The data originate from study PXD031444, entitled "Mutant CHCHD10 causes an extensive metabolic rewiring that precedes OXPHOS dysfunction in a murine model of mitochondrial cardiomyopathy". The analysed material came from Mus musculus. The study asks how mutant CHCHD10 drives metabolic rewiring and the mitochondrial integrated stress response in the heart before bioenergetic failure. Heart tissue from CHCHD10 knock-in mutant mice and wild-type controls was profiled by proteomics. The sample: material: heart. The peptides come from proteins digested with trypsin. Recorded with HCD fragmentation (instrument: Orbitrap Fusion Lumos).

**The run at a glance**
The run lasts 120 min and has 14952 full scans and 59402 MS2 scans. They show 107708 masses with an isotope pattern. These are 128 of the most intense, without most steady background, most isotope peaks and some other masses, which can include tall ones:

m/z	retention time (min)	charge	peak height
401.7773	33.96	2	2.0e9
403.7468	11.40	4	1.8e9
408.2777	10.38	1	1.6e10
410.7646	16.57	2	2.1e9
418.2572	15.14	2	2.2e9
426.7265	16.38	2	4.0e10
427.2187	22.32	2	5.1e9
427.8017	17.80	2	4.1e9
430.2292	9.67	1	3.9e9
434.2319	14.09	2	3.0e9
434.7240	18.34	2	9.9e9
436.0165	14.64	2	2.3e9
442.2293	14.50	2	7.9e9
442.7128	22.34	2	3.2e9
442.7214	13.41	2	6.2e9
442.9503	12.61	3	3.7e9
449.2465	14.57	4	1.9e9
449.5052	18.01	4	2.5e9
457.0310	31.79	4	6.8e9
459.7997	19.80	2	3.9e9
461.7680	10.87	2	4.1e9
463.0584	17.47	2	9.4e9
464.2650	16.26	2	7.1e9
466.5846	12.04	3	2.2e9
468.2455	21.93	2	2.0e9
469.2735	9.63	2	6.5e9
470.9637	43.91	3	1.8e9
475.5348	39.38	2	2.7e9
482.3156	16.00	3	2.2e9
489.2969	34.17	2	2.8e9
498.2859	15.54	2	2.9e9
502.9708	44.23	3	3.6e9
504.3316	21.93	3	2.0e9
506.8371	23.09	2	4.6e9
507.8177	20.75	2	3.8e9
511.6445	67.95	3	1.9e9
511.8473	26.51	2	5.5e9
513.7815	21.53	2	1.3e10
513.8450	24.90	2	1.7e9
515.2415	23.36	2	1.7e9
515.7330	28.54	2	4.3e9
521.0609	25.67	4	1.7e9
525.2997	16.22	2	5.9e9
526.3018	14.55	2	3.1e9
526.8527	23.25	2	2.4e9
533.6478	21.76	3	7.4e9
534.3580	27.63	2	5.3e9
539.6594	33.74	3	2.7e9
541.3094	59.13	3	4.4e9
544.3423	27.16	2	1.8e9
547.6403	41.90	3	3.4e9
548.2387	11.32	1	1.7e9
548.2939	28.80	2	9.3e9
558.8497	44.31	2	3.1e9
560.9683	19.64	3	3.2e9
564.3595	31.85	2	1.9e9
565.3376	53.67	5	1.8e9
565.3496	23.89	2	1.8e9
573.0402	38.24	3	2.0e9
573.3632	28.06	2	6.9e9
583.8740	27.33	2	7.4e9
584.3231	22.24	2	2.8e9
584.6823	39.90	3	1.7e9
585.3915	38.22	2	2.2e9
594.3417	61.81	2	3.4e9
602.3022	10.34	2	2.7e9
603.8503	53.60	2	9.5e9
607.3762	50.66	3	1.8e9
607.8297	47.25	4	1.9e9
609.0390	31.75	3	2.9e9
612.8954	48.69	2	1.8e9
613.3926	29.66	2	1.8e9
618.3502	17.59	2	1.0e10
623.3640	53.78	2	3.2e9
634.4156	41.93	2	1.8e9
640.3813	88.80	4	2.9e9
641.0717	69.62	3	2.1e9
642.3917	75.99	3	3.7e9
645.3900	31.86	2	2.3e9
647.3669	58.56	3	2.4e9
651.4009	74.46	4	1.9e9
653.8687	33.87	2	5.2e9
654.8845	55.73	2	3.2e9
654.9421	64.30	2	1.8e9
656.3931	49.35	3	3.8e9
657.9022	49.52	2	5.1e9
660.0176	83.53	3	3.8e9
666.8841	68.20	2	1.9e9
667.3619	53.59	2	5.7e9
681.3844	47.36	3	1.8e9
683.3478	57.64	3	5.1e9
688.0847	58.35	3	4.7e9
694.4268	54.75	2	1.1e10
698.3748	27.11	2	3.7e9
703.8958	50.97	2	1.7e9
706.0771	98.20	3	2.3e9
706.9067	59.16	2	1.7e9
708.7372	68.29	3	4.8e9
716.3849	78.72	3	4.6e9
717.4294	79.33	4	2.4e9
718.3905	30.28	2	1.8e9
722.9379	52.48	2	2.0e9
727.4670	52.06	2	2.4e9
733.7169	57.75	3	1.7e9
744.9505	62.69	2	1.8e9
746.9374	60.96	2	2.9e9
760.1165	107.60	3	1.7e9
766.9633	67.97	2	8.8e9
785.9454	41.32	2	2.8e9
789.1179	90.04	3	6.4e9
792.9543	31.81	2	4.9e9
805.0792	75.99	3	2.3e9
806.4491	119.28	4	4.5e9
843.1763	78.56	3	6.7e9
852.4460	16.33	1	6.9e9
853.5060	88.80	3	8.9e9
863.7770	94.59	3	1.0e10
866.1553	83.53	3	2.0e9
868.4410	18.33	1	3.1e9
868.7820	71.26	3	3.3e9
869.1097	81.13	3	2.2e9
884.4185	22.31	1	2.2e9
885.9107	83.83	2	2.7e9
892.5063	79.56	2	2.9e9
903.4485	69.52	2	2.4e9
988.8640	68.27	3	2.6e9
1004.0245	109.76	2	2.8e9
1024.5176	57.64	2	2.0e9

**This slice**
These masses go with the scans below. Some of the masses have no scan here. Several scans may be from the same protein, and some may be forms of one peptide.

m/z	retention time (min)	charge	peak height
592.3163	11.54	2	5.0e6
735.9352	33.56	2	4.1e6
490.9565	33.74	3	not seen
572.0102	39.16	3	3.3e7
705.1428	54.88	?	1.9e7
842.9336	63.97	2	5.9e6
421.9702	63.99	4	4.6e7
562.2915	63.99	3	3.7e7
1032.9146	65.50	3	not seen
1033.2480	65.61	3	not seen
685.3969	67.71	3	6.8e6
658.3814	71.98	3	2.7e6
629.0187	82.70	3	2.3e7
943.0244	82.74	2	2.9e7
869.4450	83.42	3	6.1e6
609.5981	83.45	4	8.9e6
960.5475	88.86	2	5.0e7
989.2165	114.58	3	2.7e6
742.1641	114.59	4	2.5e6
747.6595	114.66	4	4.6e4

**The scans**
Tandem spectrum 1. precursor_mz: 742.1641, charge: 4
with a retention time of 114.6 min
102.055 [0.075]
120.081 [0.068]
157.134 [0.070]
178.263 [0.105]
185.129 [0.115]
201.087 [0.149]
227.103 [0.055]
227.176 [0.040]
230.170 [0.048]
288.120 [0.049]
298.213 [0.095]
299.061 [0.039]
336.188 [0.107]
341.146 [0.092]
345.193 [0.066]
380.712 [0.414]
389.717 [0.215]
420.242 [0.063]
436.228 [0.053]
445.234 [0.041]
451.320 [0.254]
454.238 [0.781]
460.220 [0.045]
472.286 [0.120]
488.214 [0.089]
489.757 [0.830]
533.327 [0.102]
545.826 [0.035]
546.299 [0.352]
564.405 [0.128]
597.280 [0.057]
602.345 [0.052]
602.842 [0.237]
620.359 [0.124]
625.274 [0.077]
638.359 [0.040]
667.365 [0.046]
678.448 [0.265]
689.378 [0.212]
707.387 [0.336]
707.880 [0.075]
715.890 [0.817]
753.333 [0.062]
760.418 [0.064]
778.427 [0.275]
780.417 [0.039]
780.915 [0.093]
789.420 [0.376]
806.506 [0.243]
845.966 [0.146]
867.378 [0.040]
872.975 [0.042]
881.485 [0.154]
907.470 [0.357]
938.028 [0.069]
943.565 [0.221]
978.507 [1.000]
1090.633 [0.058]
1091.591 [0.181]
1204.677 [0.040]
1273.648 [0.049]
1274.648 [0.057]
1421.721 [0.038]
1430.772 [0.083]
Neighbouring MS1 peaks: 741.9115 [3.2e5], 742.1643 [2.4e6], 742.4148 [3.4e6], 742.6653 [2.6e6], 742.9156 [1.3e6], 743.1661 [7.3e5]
Annotation:
102.06,immonium E
120.08,immonium F
157.13,int AI-CO
185.13,int AI
201.09,int AE
227.10,int PE
227.18,int IL
288.12,int SAE
298.21,int AIL
341.15,int PEN
420.24,b1
451.32,y1
472.29,y5 2+
488.21,int FPEN
533.33,b2
545.83,y6 2+
564.41,y2
602.35,b3-H2O
602.84,y7 2+
620.36,b3
625.27,int PENFH
667.37,y8 2+
678.45,y3
689.38,b4-H2O
707.39,b4
715.89,y9 2+
753.33,int PENFHQ
760.42,b5-H2O
778.43,b5
780.42,y10-H2O 2+
780.92,y10-NH3 2+
789.42,y10 2+
806.51,y4
845.97,y11 2+
872.98,y12-NH3 2+
881.49,y12 2+
907.47,b6
938.03,y13 2+
943.57,y5
978.51,b7
1090.63,y6
1091.59,b8
1204.68,b9
1430.77,y9
Peptide: [+304.2071]-DLSSAEAILALFPENFHQNLK[+304.2071], probability 99%
From: COMM domain-containing protein 9 (Commd9, Q8K2Q0)

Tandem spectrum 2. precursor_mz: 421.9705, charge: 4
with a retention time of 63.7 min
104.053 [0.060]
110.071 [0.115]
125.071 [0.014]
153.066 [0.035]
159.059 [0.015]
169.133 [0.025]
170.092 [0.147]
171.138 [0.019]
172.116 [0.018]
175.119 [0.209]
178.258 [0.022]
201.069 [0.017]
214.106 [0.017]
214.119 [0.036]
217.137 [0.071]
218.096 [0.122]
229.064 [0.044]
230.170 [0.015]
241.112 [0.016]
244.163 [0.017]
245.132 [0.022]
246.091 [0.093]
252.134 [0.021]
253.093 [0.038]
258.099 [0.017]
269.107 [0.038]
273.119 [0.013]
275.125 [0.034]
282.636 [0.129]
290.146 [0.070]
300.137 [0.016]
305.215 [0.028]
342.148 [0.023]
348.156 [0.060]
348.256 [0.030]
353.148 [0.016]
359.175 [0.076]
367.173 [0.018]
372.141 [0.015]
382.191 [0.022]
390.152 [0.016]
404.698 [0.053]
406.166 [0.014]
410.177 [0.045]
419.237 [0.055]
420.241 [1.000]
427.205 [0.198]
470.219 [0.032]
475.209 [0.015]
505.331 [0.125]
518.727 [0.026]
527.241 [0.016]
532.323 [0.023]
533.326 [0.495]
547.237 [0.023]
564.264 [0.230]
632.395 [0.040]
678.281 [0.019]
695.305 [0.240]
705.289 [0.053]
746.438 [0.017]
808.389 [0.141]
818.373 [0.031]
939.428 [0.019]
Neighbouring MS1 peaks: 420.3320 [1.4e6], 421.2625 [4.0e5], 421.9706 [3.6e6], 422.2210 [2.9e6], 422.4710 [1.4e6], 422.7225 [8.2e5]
Annotation:
104.05,immonium M
110.07,immonium H
175.12,y1
214.11,y3 2+
214.12,int VN
217.14,int ML-CO
218.10,int NM-CO
241.11,int MH-CO
245.13,int ML
246.09,int NM
253.09,int HD
269.11,int MH
273.12,y2-NH3
275.13,int HH
282.64,y4 2+
290.15,y2
305.22,tag ion
348.16,y5 2+
359.18,int NML
382.19,int LMH
390.15,int HHD
404.70,y6 2+
406.17,int MHH
410.18,y3-NH3
420.24,b1
427.21,y3
470.22,y7 2+
505.33,a2
518.73,y8-NH3 2+
527.24,y8 2+
533.33,b2
547.24,y4-NH3
564.26,y4
632.40,b3
678.28,y5-NH3
695.31,y5
746.44,b4
808.39,y6
939.43,y7
Peptide: [+304.2071]-DIVNMLMHHDR, probability 99%
From: Glycogen phosphorylase, muscle form (Pygm, Q9WUB3)

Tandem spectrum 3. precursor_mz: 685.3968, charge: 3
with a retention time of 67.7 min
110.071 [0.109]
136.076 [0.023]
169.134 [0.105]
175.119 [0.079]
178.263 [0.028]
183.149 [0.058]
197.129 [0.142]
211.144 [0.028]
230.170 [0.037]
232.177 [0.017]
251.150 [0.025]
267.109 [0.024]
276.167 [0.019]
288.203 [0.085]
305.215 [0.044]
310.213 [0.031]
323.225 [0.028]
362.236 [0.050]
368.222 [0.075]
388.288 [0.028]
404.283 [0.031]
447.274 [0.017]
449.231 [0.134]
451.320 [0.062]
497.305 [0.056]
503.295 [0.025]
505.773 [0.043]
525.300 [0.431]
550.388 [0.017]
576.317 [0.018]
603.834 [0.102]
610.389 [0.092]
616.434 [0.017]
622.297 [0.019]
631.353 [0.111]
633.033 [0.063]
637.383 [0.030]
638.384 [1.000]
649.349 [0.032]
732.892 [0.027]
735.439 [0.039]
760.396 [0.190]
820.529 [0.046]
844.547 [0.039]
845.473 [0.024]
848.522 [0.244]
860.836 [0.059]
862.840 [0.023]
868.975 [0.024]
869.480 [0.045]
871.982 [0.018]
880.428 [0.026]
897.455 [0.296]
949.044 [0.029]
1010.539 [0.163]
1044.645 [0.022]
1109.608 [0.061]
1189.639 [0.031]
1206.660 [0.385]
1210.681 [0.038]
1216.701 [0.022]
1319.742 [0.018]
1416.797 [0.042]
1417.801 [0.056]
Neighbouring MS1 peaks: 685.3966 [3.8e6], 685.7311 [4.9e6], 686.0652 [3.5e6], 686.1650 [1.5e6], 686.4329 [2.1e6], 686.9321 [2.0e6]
Annotation:
110.07,immonium H
136.08,immonium Y
169.13,int PV-CO
175.12,y1
183.15,int IP-CO
197.13,int PV
211.14,int IP
251.15,int IH
267.11,int HE
276.17,y2
305.22,tag ion
310.21,int IPV
362.24,b1
447.27,int PVIH
449.23,y7 2+
497.31,a2
503.30,y4
505.77,y8 2+
525.30,b2
576.32,int PVIHE
603.83,y10 2+
610.39,a3
631.35,y5
638.38,b3
735.44,b4
760.40,y6
820.53,a5
848.52,b5
880.43,y7-NH3
897.46,y7
1010.54,y8
1044.65,b7
1109.61,y9
1189.64,y10-NH3
1206.66,y10
1319.74,y11
1416.80,y12
1417.80,y12 isotope
Peptide: [+304.2071]-GYIPIPVIHEQNITR, probability 90%

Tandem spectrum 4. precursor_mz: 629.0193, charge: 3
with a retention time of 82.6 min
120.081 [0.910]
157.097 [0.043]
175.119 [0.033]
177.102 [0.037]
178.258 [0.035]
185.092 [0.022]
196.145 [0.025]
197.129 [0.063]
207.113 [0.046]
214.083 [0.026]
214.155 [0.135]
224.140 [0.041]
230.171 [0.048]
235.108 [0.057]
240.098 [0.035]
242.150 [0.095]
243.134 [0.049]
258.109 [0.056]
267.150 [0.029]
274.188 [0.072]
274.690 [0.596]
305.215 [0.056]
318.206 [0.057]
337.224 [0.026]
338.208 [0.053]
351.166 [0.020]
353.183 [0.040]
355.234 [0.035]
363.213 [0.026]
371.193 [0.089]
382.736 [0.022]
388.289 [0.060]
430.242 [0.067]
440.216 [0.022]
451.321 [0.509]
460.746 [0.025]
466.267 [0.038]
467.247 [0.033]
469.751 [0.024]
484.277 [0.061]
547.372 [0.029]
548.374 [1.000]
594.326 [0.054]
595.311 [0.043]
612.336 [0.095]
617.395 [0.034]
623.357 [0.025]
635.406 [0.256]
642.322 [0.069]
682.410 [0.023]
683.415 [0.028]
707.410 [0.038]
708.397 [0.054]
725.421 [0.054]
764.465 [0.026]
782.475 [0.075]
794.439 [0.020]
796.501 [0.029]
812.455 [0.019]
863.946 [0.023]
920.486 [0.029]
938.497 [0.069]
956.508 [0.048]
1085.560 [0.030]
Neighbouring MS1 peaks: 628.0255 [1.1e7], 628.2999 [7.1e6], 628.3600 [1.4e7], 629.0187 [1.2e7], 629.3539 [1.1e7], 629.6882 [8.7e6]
Annotation:
120.08,immonium F
157.10,int SP-CO
185.09,int SP
207.11,int FS-CO
214.16,a2
224.14,b2-H2O
235.11,int FS
240.10,int EQ-H2O
242.15,b2
243.13,int IE
258.11,int EQ
274.69,y2 2+
305.22,tag ion
318.21,y3 2+
337.22,b3-H2O
338.21,b3-NH3
353.18,int IEQ-H2O
355.23,b3
371.19,int IEQ
382.74,y4-H2O 2+
451.32,y1
466.27,b4-H2O
467.25,b4-NH3
484.28,b4
548.37,y2
594.33,b5-H2O
595.31,b5-NH3
612.34,b5
617.40,y3-H2O
635.41,y3
707.41,b6-H2O
708.40,b6-NH3
725.42,b6
764.47,y4-H2O
782.48,y4
794.44,b7-H2O
812.46,b7
938.50,b9-H2O
956.51,b9
1085.56,b10-H2O
Peptide: QIIEQLSSGFFSPK[+304.2071], probability 99%
From: Glycogen phosphorylase, muscle form (Pygm, Q9WUB3)

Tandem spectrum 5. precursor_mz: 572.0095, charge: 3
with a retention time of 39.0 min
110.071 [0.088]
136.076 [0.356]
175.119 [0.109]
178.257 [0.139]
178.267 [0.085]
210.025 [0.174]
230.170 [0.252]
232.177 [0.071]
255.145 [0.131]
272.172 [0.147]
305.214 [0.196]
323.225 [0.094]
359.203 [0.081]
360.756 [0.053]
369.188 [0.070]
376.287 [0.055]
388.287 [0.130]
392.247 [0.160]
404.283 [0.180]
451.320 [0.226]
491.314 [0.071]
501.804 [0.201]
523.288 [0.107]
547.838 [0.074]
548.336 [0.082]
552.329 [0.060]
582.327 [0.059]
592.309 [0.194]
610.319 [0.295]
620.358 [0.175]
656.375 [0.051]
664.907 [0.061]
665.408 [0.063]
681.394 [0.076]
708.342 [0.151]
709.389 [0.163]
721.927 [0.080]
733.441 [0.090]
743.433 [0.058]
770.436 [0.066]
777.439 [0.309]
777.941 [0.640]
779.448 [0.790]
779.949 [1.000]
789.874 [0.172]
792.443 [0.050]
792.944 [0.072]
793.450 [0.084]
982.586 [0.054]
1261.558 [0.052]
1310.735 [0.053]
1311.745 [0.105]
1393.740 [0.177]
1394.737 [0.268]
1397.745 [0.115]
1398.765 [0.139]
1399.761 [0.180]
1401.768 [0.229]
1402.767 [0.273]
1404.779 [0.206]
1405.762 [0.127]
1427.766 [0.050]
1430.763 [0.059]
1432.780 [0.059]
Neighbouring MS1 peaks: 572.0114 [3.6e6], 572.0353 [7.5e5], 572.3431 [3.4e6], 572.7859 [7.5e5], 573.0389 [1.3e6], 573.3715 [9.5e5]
Annotation:
136.08,immonium Y
175.12,y1
255.15,y2-NH3
272.17,y2
305.21,tag ion
369.19,y3-NH3
376.29,a1
404.28,b1
491.31,b2
547.84,y6 2+
548.34,y6 2+ isotope
620.36,b3
664.91,b6 2+
665.41,b6 2+ isotope
721.93,b7 2+
733.44,b4
1310.74,y8
Peptide: [+304.2071]-VSELYK[+304.2071]NPR, probability 99%
From: Glycogen phosphorylase, muscle form (Pygm, Q9WUB3)

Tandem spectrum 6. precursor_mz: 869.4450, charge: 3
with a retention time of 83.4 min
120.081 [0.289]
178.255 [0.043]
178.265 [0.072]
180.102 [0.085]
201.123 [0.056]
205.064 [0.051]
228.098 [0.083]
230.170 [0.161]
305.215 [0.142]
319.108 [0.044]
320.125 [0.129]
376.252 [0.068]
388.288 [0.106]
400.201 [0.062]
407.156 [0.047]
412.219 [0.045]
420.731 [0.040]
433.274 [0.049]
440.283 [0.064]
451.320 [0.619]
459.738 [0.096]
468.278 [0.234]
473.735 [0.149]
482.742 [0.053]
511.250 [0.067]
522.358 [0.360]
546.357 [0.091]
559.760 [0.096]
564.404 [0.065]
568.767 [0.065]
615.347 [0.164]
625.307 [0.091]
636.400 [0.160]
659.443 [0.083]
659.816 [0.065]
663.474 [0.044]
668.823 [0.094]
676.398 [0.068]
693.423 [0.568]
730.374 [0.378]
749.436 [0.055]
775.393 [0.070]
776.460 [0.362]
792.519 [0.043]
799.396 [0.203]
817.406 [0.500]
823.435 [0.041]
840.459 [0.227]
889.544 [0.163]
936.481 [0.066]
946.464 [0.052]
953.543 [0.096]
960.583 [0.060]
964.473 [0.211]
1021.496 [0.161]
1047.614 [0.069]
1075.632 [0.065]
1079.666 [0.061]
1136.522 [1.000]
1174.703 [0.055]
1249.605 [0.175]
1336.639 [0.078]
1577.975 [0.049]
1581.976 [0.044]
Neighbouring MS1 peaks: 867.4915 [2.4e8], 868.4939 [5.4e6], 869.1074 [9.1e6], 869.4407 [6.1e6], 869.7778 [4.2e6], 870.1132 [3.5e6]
Annotation: no ion series assigned
Peptide: unassigned
A peptide near this m/z would explain some peaks: [+304.2071]-YFDSFGDLSSASAIM[+15.9949]GNAK[+304.2071] (3+), giving y1 451.32, y2 522.36, b2 615.35, y3 636.40, y4 693.42, b3 730.37, b4 817.41, y5 840.46, y6 953.54, b5 964.47, b6 1021.50, b7 1136.52, b8 1249.61, b9 1336.64

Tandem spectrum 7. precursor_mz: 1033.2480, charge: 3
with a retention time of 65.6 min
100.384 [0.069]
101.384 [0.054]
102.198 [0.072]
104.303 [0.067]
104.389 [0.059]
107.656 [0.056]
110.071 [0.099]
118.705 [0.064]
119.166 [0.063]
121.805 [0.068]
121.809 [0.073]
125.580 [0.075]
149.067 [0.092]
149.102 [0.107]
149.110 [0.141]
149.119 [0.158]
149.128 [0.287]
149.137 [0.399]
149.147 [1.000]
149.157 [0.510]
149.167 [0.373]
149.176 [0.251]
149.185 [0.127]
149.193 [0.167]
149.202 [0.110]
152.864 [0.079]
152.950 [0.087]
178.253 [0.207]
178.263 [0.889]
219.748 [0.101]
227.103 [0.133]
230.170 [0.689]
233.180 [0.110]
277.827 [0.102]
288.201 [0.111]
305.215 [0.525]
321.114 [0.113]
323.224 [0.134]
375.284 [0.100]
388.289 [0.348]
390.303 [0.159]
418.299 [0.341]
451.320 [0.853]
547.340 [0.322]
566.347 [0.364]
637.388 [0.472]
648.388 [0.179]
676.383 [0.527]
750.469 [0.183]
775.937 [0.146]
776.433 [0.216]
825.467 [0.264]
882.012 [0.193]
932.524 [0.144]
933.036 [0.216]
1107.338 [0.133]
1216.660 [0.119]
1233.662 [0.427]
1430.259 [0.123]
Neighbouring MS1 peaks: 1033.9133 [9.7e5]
Annotation:
305.22,tag ion
390.30,a1
418.30,b1
451.32,y1
547.34,b2
566.35,y2
637.39,y3
648.39,a3
676.38,b3
750.47,y4
775.94,b8 2+
776.43,b8 2+ isotope
825.47,b9 2+
882.01,b10 2+
932.52,b11 2+
1233.66,y8
Peptide: [+304.2071]-LEEPEESK[+304.2071]VLTPEEQLADK[+304.2071] as its M+1 isotope, probability 99%
From: Eukaryotic translation initiation factor 3 subunit J-A (Eif3j1, Q3UGC7) (or a close relative)

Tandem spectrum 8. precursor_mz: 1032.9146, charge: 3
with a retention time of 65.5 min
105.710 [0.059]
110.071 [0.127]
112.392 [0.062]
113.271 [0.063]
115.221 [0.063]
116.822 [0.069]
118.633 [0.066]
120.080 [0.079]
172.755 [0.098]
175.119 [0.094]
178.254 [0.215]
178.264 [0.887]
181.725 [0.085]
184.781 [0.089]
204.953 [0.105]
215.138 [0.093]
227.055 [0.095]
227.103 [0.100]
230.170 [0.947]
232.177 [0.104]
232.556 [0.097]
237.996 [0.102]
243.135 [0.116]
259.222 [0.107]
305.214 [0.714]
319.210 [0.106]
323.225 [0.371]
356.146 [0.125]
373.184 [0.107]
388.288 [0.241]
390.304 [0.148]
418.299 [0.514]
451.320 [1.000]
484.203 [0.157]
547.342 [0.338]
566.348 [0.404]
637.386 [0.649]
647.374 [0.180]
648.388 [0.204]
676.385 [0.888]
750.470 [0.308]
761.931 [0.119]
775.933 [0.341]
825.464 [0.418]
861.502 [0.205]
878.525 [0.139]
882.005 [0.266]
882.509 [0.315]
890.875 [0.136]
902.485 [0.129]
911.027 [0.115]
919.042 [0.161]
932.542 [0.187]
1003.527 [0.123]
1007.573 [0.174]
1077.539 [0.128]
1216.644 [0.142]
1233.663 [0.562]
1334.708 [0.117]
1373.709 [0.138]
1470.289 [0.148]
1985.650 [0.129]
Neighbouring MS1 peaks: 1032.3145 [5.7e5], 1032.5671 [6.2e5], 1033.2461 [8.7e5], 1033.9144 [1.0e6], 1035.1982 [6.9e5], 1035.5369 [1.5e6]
Annotation:
215.14,int LT
227.10,int EP
305.21,tag ion
356.15,int EEP
390.30,a1
418.30,b1
451.32,y1
484.20,int PEEQ
547.34,b2
566.35,y2
637.39,y3
648.39,a3
676.39,b3
750.47,y4
775.93,b8 2+
825.46,b9 2+
861.50,y5-NH3
878.53,y5
882.01,b10 2+
882.51,b10 2+ isotope
902.49,b5
932.54,b11 2+
1007.57,y6
1216.64,y8-NH3
1233.66,y8
1334.71,y9
Peptide: [+304.2071]-LEEPEESK[+304.2071]VLTPEEQLADK[+304.2071], probability 99%
From: Eukaryotic translation initiation factor 3 subunit J-A (Eif3j1, Q3UGC7) (or a close relative)

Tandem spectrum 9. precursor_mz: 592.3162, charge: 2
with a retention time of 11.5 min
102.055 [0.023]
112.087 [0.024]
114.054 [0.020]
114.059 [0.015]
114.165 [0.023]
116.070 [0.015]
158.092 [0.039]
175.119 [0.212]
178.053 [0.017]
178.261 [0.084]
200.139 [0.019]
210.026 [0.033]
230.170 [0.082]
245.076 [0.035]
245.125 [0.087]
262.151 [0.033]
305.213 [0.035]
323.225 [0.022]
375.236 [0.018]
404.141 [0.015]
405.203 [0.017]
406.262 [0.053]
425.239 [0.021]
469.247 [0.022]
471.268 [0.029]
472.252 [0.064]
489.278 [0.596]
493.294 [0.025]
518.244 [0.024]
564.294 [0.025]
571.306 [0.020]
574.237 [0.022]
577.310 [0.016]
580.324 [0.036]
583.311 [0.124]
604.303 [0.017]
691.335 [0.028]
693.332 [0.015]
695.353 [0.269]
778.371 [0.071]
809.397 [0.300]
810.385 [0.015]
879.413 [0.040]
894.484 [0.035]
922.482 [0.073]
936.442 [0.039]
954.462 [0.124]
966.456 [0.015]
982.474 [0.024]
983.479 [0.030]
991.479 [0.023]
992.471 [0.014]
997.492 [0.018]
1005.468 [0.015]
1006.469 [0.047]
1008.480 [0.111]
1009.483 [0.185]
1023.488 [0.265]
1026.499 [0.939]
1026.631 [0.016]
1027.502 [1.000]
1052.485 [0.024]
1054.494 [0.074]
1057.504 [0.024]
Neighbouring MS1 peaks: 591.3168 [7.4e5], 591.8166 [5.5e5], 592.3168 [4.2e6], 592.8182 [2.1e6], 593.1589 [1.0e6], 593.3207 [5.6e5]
Annotation:
112.09,immonium R-NH3
158.09,y1-NH3
175.12,y1
245.13,y2-NH3
262.15,y2
305.21,tag ion
375.24,y3
404.14,int SSDN
406.26,b1
471.27,y4-H2O
472.25,y4-NH3
489.28,y4
493.29,b2
580.32,b3
583.31,precursor-H2O 2+
604.30,y5
691.34,y6
695.35,b4
778.37,y7
809.40,b5
894.48,a6
922.48,b6
Peptide: [+304.2071]-TSSDNISR, probability 99%
From: COMM domain-containing protein 9 (Commd9, Q8K2Q0)

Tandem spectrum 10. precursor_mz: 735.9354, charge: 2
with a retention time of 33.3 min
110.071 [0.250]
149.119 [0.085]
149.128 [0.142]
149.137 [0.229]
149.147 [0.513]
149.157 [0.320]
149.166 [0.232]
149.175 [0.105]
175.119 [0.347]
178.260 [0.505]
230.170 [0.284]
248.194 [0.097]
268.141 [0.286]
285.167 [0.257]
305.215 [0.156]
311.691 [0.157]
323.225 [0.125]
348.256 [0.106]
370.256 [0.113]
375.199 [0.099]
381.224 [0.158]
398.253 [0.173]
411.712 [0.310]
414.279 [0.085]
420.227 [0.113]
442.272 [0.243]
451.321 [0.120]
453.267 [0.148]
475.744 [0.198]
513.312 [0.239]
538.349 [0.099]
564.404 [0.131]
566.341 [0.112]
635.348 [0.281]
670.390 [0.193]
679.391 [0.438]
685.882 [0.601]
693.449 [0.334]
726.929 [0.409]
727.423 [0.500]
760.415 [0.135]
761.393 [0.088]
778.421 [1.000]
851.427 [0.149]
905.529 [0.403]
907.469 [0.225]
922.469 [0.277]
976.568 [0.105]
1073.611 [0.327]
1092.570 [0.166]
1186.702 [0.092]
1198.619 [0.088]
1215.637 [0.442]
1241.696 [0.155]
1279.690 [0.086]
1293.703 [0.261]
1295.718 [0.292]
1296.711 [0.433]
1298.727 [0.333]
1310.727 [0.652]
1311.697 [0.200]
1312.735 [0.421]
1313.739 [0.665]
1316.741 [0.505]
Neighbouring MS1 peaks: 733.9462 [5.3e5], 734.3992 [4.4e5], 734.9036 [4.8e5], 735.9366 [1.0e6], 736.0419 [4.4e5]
Annotation:
268.14,b2-NH3
285.17,b2
305.22,tag ion
370.26,a3
381.22,b3-NH3
398.25,b3
453.27,y5 2+
538.35,a5
564.40,y2
566.34,b5
670.39,b9 2+
693.45,y3
726.93,precursor-H2O 2+
727.42,precursor-NH3 2+
760.42,b7-H2O
761.39,b7-NH3
778.42,b7
905.53,y5
907.47,b8
976.57,y6
1073.61,y7
1186.70,y8
Peptide: QRLPAPDEK[+304.2071]I, probability 99%
From: Glycogen phosphorylase, muscle form (Pygm, Q9WUB3)

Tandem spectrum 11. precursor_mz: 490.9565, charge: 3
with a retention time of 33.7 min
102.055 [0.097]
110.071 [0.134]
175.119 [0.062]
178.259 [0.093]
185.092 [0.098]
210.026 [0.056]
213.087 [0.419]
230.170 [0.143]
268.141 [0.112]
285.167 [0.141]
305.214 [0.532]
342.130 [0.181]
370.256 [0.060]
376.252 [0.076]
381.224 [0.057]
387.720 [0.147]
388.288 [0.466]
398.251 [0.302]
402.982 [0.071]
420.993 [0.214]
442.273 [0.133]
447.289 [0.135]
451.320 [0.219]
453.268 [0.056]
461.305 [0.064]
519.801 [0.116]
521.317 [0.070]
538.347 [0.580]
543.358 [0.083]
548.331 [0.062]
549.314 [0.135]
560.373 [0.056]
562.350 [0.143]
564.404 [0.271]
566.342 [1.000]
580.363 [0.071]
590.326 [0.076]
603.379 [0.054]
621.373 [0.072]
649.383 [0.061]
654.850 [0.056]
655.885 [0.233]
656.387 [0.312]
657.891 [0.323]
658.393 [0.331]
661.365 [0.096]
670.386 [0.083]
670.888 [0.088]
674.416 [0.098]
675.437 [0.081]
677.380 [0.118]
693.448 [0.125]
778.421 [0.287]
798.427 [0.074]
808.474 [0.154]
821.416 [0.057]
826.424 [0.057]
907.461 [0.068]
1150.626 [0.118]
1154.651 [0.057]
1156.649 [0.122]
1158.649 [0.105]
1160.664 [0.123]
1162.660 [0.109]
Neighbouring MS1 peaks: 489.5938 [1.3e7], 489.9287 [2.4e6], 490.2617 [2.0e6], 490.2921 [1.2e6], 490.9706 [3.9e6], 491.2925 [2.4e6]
Same neutral mass as scan 10, in a different charge state and at about the same time. Recurring here: scan 10's b3, b5, b7, b8, b9 2+, y2, y3 and y5 2+.
Annotation:
102.06,immonium E
268.14,b2-NH3
285.17,b2
305.21,tag ion
342.13,int PDE
370.26,a3
381.22,b3-NH3
398.25,b3
453.27,y5 2+
538.35,a5
548.33,b5-H2O
549.31,b5-NH3
564.40,y2
566.34,b5
670.39,b9 2+
670.89,b9 2+ isotope
675.44,y3-H2O
677.38,int DEK[+304.2071]
693.45,y3
778.42,b7
808.47,y4
907.46,b8
Peptide: QRLPAPDEK[+304.2071]I, probability 99%
From: Glycogen phosphorylase, muscle form (Pygm, Q9WUB3)

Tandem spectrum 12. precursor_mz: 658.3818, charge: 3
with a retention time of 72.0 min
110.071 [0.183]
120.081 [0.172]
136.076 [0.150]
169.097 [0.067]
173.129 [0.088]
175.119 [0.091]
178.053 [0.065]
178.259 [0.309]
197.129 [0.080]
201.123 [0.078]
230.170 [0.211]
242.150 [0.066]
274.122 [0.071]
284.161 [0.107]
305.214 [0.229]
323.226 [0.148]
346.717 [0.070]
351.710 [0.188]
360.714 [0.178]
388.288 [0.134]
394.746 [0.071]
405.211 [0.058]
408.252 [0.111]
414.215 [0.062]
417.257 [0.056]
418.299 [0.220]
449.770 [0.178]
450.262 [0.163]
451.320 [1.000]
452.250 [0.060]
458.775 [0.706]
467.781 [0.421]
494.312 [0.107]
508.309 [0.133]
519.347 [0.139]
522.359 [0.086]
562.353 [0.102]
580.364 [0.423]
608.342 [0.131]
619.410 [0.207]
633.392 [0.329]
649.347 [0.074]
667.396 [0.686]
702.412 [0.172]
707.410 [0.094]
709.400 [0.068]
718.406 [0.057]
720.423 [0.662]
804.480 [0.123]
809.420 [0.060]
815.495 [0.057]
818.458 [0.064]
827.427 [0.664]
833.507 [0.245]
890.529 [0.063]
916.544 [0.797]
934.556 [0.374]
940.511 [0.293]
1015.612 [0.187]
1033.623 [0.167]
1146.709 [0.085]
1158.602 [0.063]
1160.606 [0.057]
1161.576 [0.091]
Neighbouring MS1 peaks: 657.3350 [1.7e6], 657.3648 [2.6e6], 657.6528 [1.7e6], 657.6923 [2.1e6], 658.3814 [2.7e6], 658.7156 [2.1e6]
Annotation:
173.13,int SL-CO
201.12,int SL
274.12,int LC[+57.0215]
305.21,tag ion
405.21,y4-H2O 2+
414.22,y4 2+
418.30,b1
451.32,y1
519.35,b2
562.35,y2-H2O
580.36,y2
633.39,b3
667.40,y3
702.41,b4-H2O
720.42,b4
809.42,y4-H2O
815.50,b5-H2O
827.43,y4
833.51,b5
916.54,b6-H2O
934.56,b6
940.51,y5
1015.61,b7-H2O
1033.62,b7
1146.71,b8
Peptide: [+304.2071]-ITNSLTVLC[+57.0215]SEK[+304.2071], probability 99%
From: Eukaryotic translation initiation factor 3 subunit J-A (Eif3j1, Q3UGC7) (or a close relative)

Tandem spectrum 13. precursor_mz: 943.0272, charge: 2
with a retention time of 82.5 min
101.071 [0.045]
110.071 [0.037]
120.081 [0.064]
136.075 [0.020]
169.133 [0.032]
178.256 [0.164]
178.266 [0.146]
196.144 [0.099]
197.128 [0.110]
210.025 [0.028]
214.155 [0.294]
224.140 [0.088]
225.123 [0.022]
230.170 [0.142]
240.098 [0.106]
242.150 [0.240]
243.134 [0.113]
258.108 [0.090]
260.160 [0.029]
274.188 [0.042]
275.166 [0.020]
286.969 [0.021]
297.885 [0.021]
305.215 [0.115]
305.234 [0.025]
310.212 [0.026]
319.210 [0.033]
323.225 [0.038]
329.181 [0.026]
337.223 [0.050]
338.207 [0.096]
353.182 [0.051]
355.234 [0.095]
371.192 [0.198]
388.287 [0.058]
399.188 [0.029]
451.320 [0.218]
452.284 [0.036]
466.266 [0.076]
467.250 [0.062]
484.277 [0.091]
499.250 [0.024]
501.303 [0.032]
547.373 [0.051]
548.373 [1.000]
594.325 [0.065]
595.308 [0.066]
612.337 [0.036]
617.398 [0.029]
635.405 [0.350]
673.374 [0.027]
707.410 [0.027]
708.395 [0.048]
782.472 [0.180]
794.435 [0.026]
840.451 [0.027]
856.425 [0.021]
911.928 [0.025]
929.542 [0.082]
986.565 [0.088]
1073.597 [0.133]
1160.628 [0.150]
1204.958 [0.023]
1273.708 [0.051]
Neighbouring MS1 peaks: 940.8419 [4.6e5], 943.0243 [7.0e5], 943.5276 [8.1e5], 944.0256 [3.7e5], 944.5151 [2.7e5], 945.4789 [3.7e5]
The same neutral mass as scan 4, at another charge and at about the same time. The peaks in common include that scan's b2, b3, b4, b5, y1, y2, y3 and y4.
Annotation:
101.07,a1
120.08,immonium F
214.16,a2
224.14,b2-H2O
225.12,b2-NH3
240.10,int EQ-H2O
242.15,b2
243.13,int IE
258.11,int EQ
305.22,tag ion
329.18,int QLS
337.22,b3-H2O
338.21,b3-NH3
353.18,int IEQ-H2O
355.23,b3
371.19,int IEQ
451.32,y1
466.27,b4-H2O
467.25,b4-NH3
484.28,b4
548.37,y2
594.33,b5-H2O
595.31,b5-NH3
612.34,b5
617.40,y3-H2O
635.41,y3
707.41,b6-H2O
708.40,b6-NH3
782.47,y4
794.44,b7-H2O
929.54,y5
986.57,y6
1073.60,y7
1160.63,y8
1273.71,y9
Peptide: QIIEQLSSGFFSPK[+304.2071], probability 99%
From: Glycogen phosphorylase, muscle form (Pygm, Q9WUB3)

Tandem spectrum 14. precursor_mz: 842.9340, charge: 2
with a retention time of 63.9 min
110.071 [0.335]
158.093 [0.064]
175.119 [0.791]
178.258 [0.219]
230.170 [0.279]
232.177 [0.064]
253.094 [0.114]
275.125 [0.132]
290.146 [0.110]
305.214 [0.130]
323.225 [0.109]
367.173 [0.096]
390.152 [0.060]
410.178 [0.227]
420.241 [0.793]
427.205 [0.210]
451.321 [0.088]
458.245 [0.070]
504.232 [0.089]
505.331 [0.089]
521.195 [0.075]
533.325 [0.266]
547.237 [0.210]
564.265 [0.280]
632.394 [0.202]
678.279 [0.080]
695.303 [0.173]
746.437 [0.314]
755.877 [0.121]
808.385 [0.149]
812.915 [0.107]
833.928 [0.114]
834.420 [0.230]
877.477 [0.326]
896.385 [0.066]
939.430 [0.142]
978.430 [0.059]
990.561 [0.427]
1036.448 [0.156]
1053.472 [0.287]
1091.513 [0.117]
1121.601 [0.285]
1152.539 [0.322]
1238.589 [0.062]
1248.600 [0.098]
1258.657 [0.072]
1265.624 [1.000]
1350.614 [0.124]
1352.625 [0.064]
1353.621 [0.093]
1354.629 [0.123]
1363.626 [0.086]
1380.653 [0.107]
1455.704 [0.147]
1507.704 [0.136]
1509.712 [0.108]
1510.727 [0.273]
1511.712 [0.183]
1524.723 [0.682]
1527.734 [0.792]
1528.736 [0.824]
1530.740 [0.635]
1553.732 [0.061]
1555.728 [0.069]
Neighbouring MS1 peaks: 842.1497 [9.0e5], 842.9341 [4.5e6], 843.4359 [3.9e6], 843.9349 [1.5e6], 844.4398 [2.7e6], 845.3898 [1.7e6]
Same neutral mass as scan 2, at another charge and at about the same time. Recurring here: that scan's b4, y1, y2, y3, y4, y5, y6 and y7.
Annotation:
110.07,immonium H
158.09,y1-NH3
175.12,y1
253.09,int HD
275.13,int HH
290.15,y2
305.21,tag ion
390.15,int HHD
410.18,y3-NH3
420.24,b1
427.21,y3
458.25,int IVNM
505.33,a2
521.20,int MHHD
533.33,b2
547.24,y4-NH3
564.27,y4
632.39,b3
678.28,y5-NH3
695.30,y5
746.44,b4
755.88,b10 2+
808.39,y6
833.93,precursor-H2O 2+
834.42,precursor-NH3 2+
877.48,b5
939.43,y7
990.56,b6
1036.45,y8-NH3
1053.47,y8
1121.60,b7
1152.54,y9
1248.60,y10-NH3
1258.66,b8
1265.62,y10
Peptide: [+304.2071]-DIVNMLMHHDR, probability 99%
From: Glycogen phosphorylase, muscle form (Pygm, Q9WUB3)

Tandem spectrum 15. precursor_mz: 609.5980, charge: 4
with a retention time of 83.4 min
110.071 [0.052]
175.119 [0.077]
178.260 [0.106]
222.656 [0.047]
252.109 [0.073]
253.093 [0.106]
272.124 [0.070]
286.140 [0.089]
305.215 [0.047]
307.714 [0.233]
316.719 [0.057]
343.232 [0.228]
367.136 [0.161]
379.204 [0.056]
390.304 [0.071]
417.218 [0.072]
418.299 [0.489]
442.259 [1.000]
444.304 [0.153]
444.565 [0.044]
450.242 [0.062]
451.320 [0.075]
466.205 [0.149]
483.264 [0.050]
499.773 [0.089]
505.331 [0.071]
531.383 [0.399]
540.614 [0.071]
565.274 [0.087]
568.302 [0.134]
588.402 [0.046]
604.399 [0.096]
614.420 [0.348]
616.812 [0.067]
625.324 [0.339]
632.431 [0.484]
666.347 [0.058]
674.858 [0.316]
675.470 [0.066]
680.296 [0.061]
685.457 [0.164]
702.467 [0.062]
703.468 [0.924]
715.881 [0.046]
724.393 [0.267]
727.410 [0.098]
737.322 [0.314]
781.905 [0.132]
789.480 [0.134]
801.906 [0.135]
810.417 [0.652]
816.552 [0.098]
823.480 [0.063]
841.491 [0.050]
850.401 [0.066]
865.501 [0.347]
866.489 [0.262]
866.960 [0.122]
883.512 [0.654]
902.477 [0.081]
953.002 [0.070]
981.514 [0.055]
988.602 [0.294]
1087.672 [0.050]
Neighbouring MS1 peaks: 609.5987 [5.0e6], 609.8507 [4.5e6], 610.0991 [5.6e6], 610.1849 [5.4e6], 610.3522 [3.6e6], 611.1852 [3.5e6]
Annotation:
110.07,immonium H
175.12,y1
222.66,y3 2+
252.11,int NH
253.09,int HD
272.12,int GDV
286.14,int IGD
305.22,tag ion
367.14,int NHD
379.20,y10 3+
390.30,a1
417.22,y11 3+
418.30,b1
442.26,y8 2+
444.30,y3
450.24,y12 3+
466.21,int VNHD
483.26,y13 3+
499.77,y9 2+
531.38,b2
540.61,y15 3+
568.30,y10 2+
614.42,b3-H2O
616.81,y11-NH3 2+
625.32,y11 2+
632.43,b3
666.35,y12-NH3 2+
674.86,y12 2+
675.47,a4
685.46,b4-H2O
703.47,b4
715.88,y13-NH3 2+
724.39,y13 2+
781.91,y14 2+
801.91,y15-NH3 2+
810.42,y15 2+
816.55,b5
865.50,y8-H2O
866.49,y8-NH3
866.96,y16 2+
883.51,y8
902.48,y17 2+
953.00,y18 2+
981.51,y9-NH3
988.60,b7
1087.67,b8
Peptide: [+304.2071]-LITAIGDVVNHDPAVGDRLR, probability 99%
From: Glycogen phosphorylase, muscle form (Pygm, Q9WUB3)

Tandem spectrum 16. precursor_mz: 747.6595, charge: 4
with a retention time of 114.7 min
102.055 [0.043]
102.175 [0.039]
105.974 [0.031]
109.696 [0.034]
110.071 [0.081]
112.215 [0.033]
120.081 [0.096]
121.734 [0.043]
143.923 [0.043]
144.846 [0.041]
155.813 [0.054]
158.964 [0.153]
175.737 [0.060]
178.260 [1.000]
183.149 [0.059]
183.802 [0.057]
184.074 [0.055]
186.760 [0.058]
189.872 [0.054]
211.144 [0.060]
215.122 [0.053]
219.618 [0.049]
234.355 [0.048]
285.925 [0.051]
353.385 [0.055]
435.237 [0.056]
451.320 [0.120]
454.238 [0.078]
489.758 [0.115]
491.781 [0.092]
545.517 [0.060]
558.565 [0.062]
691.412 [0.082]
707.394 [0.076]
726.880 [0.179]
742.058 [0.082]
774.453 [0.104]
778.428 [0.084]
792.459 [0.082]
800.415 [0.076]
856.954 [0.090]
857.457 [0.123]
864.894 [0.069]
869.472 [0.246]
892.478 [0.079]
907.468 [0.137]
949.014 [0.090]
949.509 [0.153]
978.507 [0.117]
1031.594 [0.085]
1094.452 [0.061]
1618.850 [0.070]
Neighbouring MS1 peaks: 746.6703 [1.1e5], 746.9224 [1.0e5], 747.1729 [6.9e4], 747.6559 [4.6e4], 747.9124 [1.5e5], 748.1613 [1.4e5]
Compared with scan 1, this peptide measures about 21.98 Da heavier. Shared peaks include scan 1's b4, b5, b6, b7 and y1. Moved by the same mass, divided by the ion's charge: scan 1's y9 2+ to 726.88, y10 2+ to 800.42, y11 2+ to 856.95, y12 2+ to 892.48, y13 2+ to 949.01.
Annotation:
102.06,immonium E
110.07,immonium H
120.08,immonium F
451.32,y1
707.39,b4
726.88,y9 2+
778.43,b5
800.42,y10 2+
856.95,y11 2+
857.46,y11 2+ isotope
892.48,y12 2+
907.47,b6
949.01,y13 2+
949.51,y13 2+ isotope
978.51,b7
Peptide: [+304.2071]-DLSSAEAILALFPENFHQNLK[+304.2071], carrying a sodium ion in place of a proton (+21.982 Da) at an undetermined site, probability 90%
From: COMM domain-containing protein 9 (Commd9, Q8K2Q0)

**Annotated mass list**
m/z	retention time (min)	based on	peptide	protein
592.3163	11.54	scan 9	[+304.2071]-TSSDNISR	Commd9
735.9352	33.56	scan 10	QRLPAPDEK[+304.2071]I	Pygm
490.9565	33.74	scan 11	QRLPAPDEK[+304.2071]I	Pygm
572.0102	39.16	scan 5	[+304.2071]-VSELYK[+304.2071]NPR	Pygm
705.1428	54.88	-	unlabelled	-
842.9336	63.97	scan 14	[+304.2071]-DIVNMLMHHDR	Pygm
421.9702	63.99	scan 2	[+304.2071]-DIVNMLMHHDR	Pygm
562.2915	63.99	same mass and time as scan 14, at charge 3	[+304.2071]-DIVNMLMHHDR	Pygm
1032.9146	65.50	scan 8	[+304.2071]-LEEPEESK[+304.2071]VLTPEEQLADK[+304.2071]	Eif3j1 (or a close relative)
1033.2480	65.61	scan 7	[+304.2071]-LEEPEESK[+304.2071]VLTPEEQLADK[+304.2071] as its M+1 isotope	Eif3j1 (or a close relative)
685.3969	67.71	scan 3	[+304.2071]-GYIPIPVIHEQNITR	-
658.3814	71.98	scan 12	[+304.2071]-ITNSLTVLC[+57.0215]SEK[+304.2071]	Eif3j1 (or a close relative)
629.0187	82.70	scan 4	QIIEQLSSGFFSPK[+304.2071]	Pygm
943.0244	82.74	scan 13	QIIEQLSSGFFSPK[+304.2071]	Pygm
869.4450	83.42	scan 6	unlabelled	-
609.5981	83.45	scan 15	[+304.2071]-LITAIGDVVNHDPAVGDRLR	Pygm
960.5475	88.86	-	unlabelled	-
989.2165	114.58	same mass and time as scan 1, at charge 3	[+304.2071]-DLSSAEAILALFPENFHQNLK[+304.2071]	Commd9
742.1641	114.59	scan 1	[+304.2071]-DLSSAEAILALFPENFHQNLK[+304.2071]	Commd9
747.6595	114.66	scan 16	[+304.2071]-DLSSAEAILALFPENFHQNLK[+304.2071] and a sodium ion in place of a proton (+21.982 Da), position not fixed by the fragments	Commd9

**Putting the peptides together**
- Scans 1, 9 and 16: 2 peptides of COMM domain-containing protein 9 (Commd9, Q8K2Q0). These scans cover residues 75-95 and 134-141 of its 198 residues.
- Scans 2, 4, 5, 10, 11, 13, 14 and 15: 5 peptides of Glycogen phosphorylase, muscle form (Pygm, Q9WUB3). These scans cover residues 623-642, 741-754, 761-771, 788-796 and 833-842 of its 842 residues.
- Scans 7, 8 and 12: 2 peptides of Eukaryotic translation initiation factor 3 subunit J-A (Eif3j1, Q3UGC7). These scans cover residues 102-120 and 202-213 of its 261 residues. Each could also come from a close relative.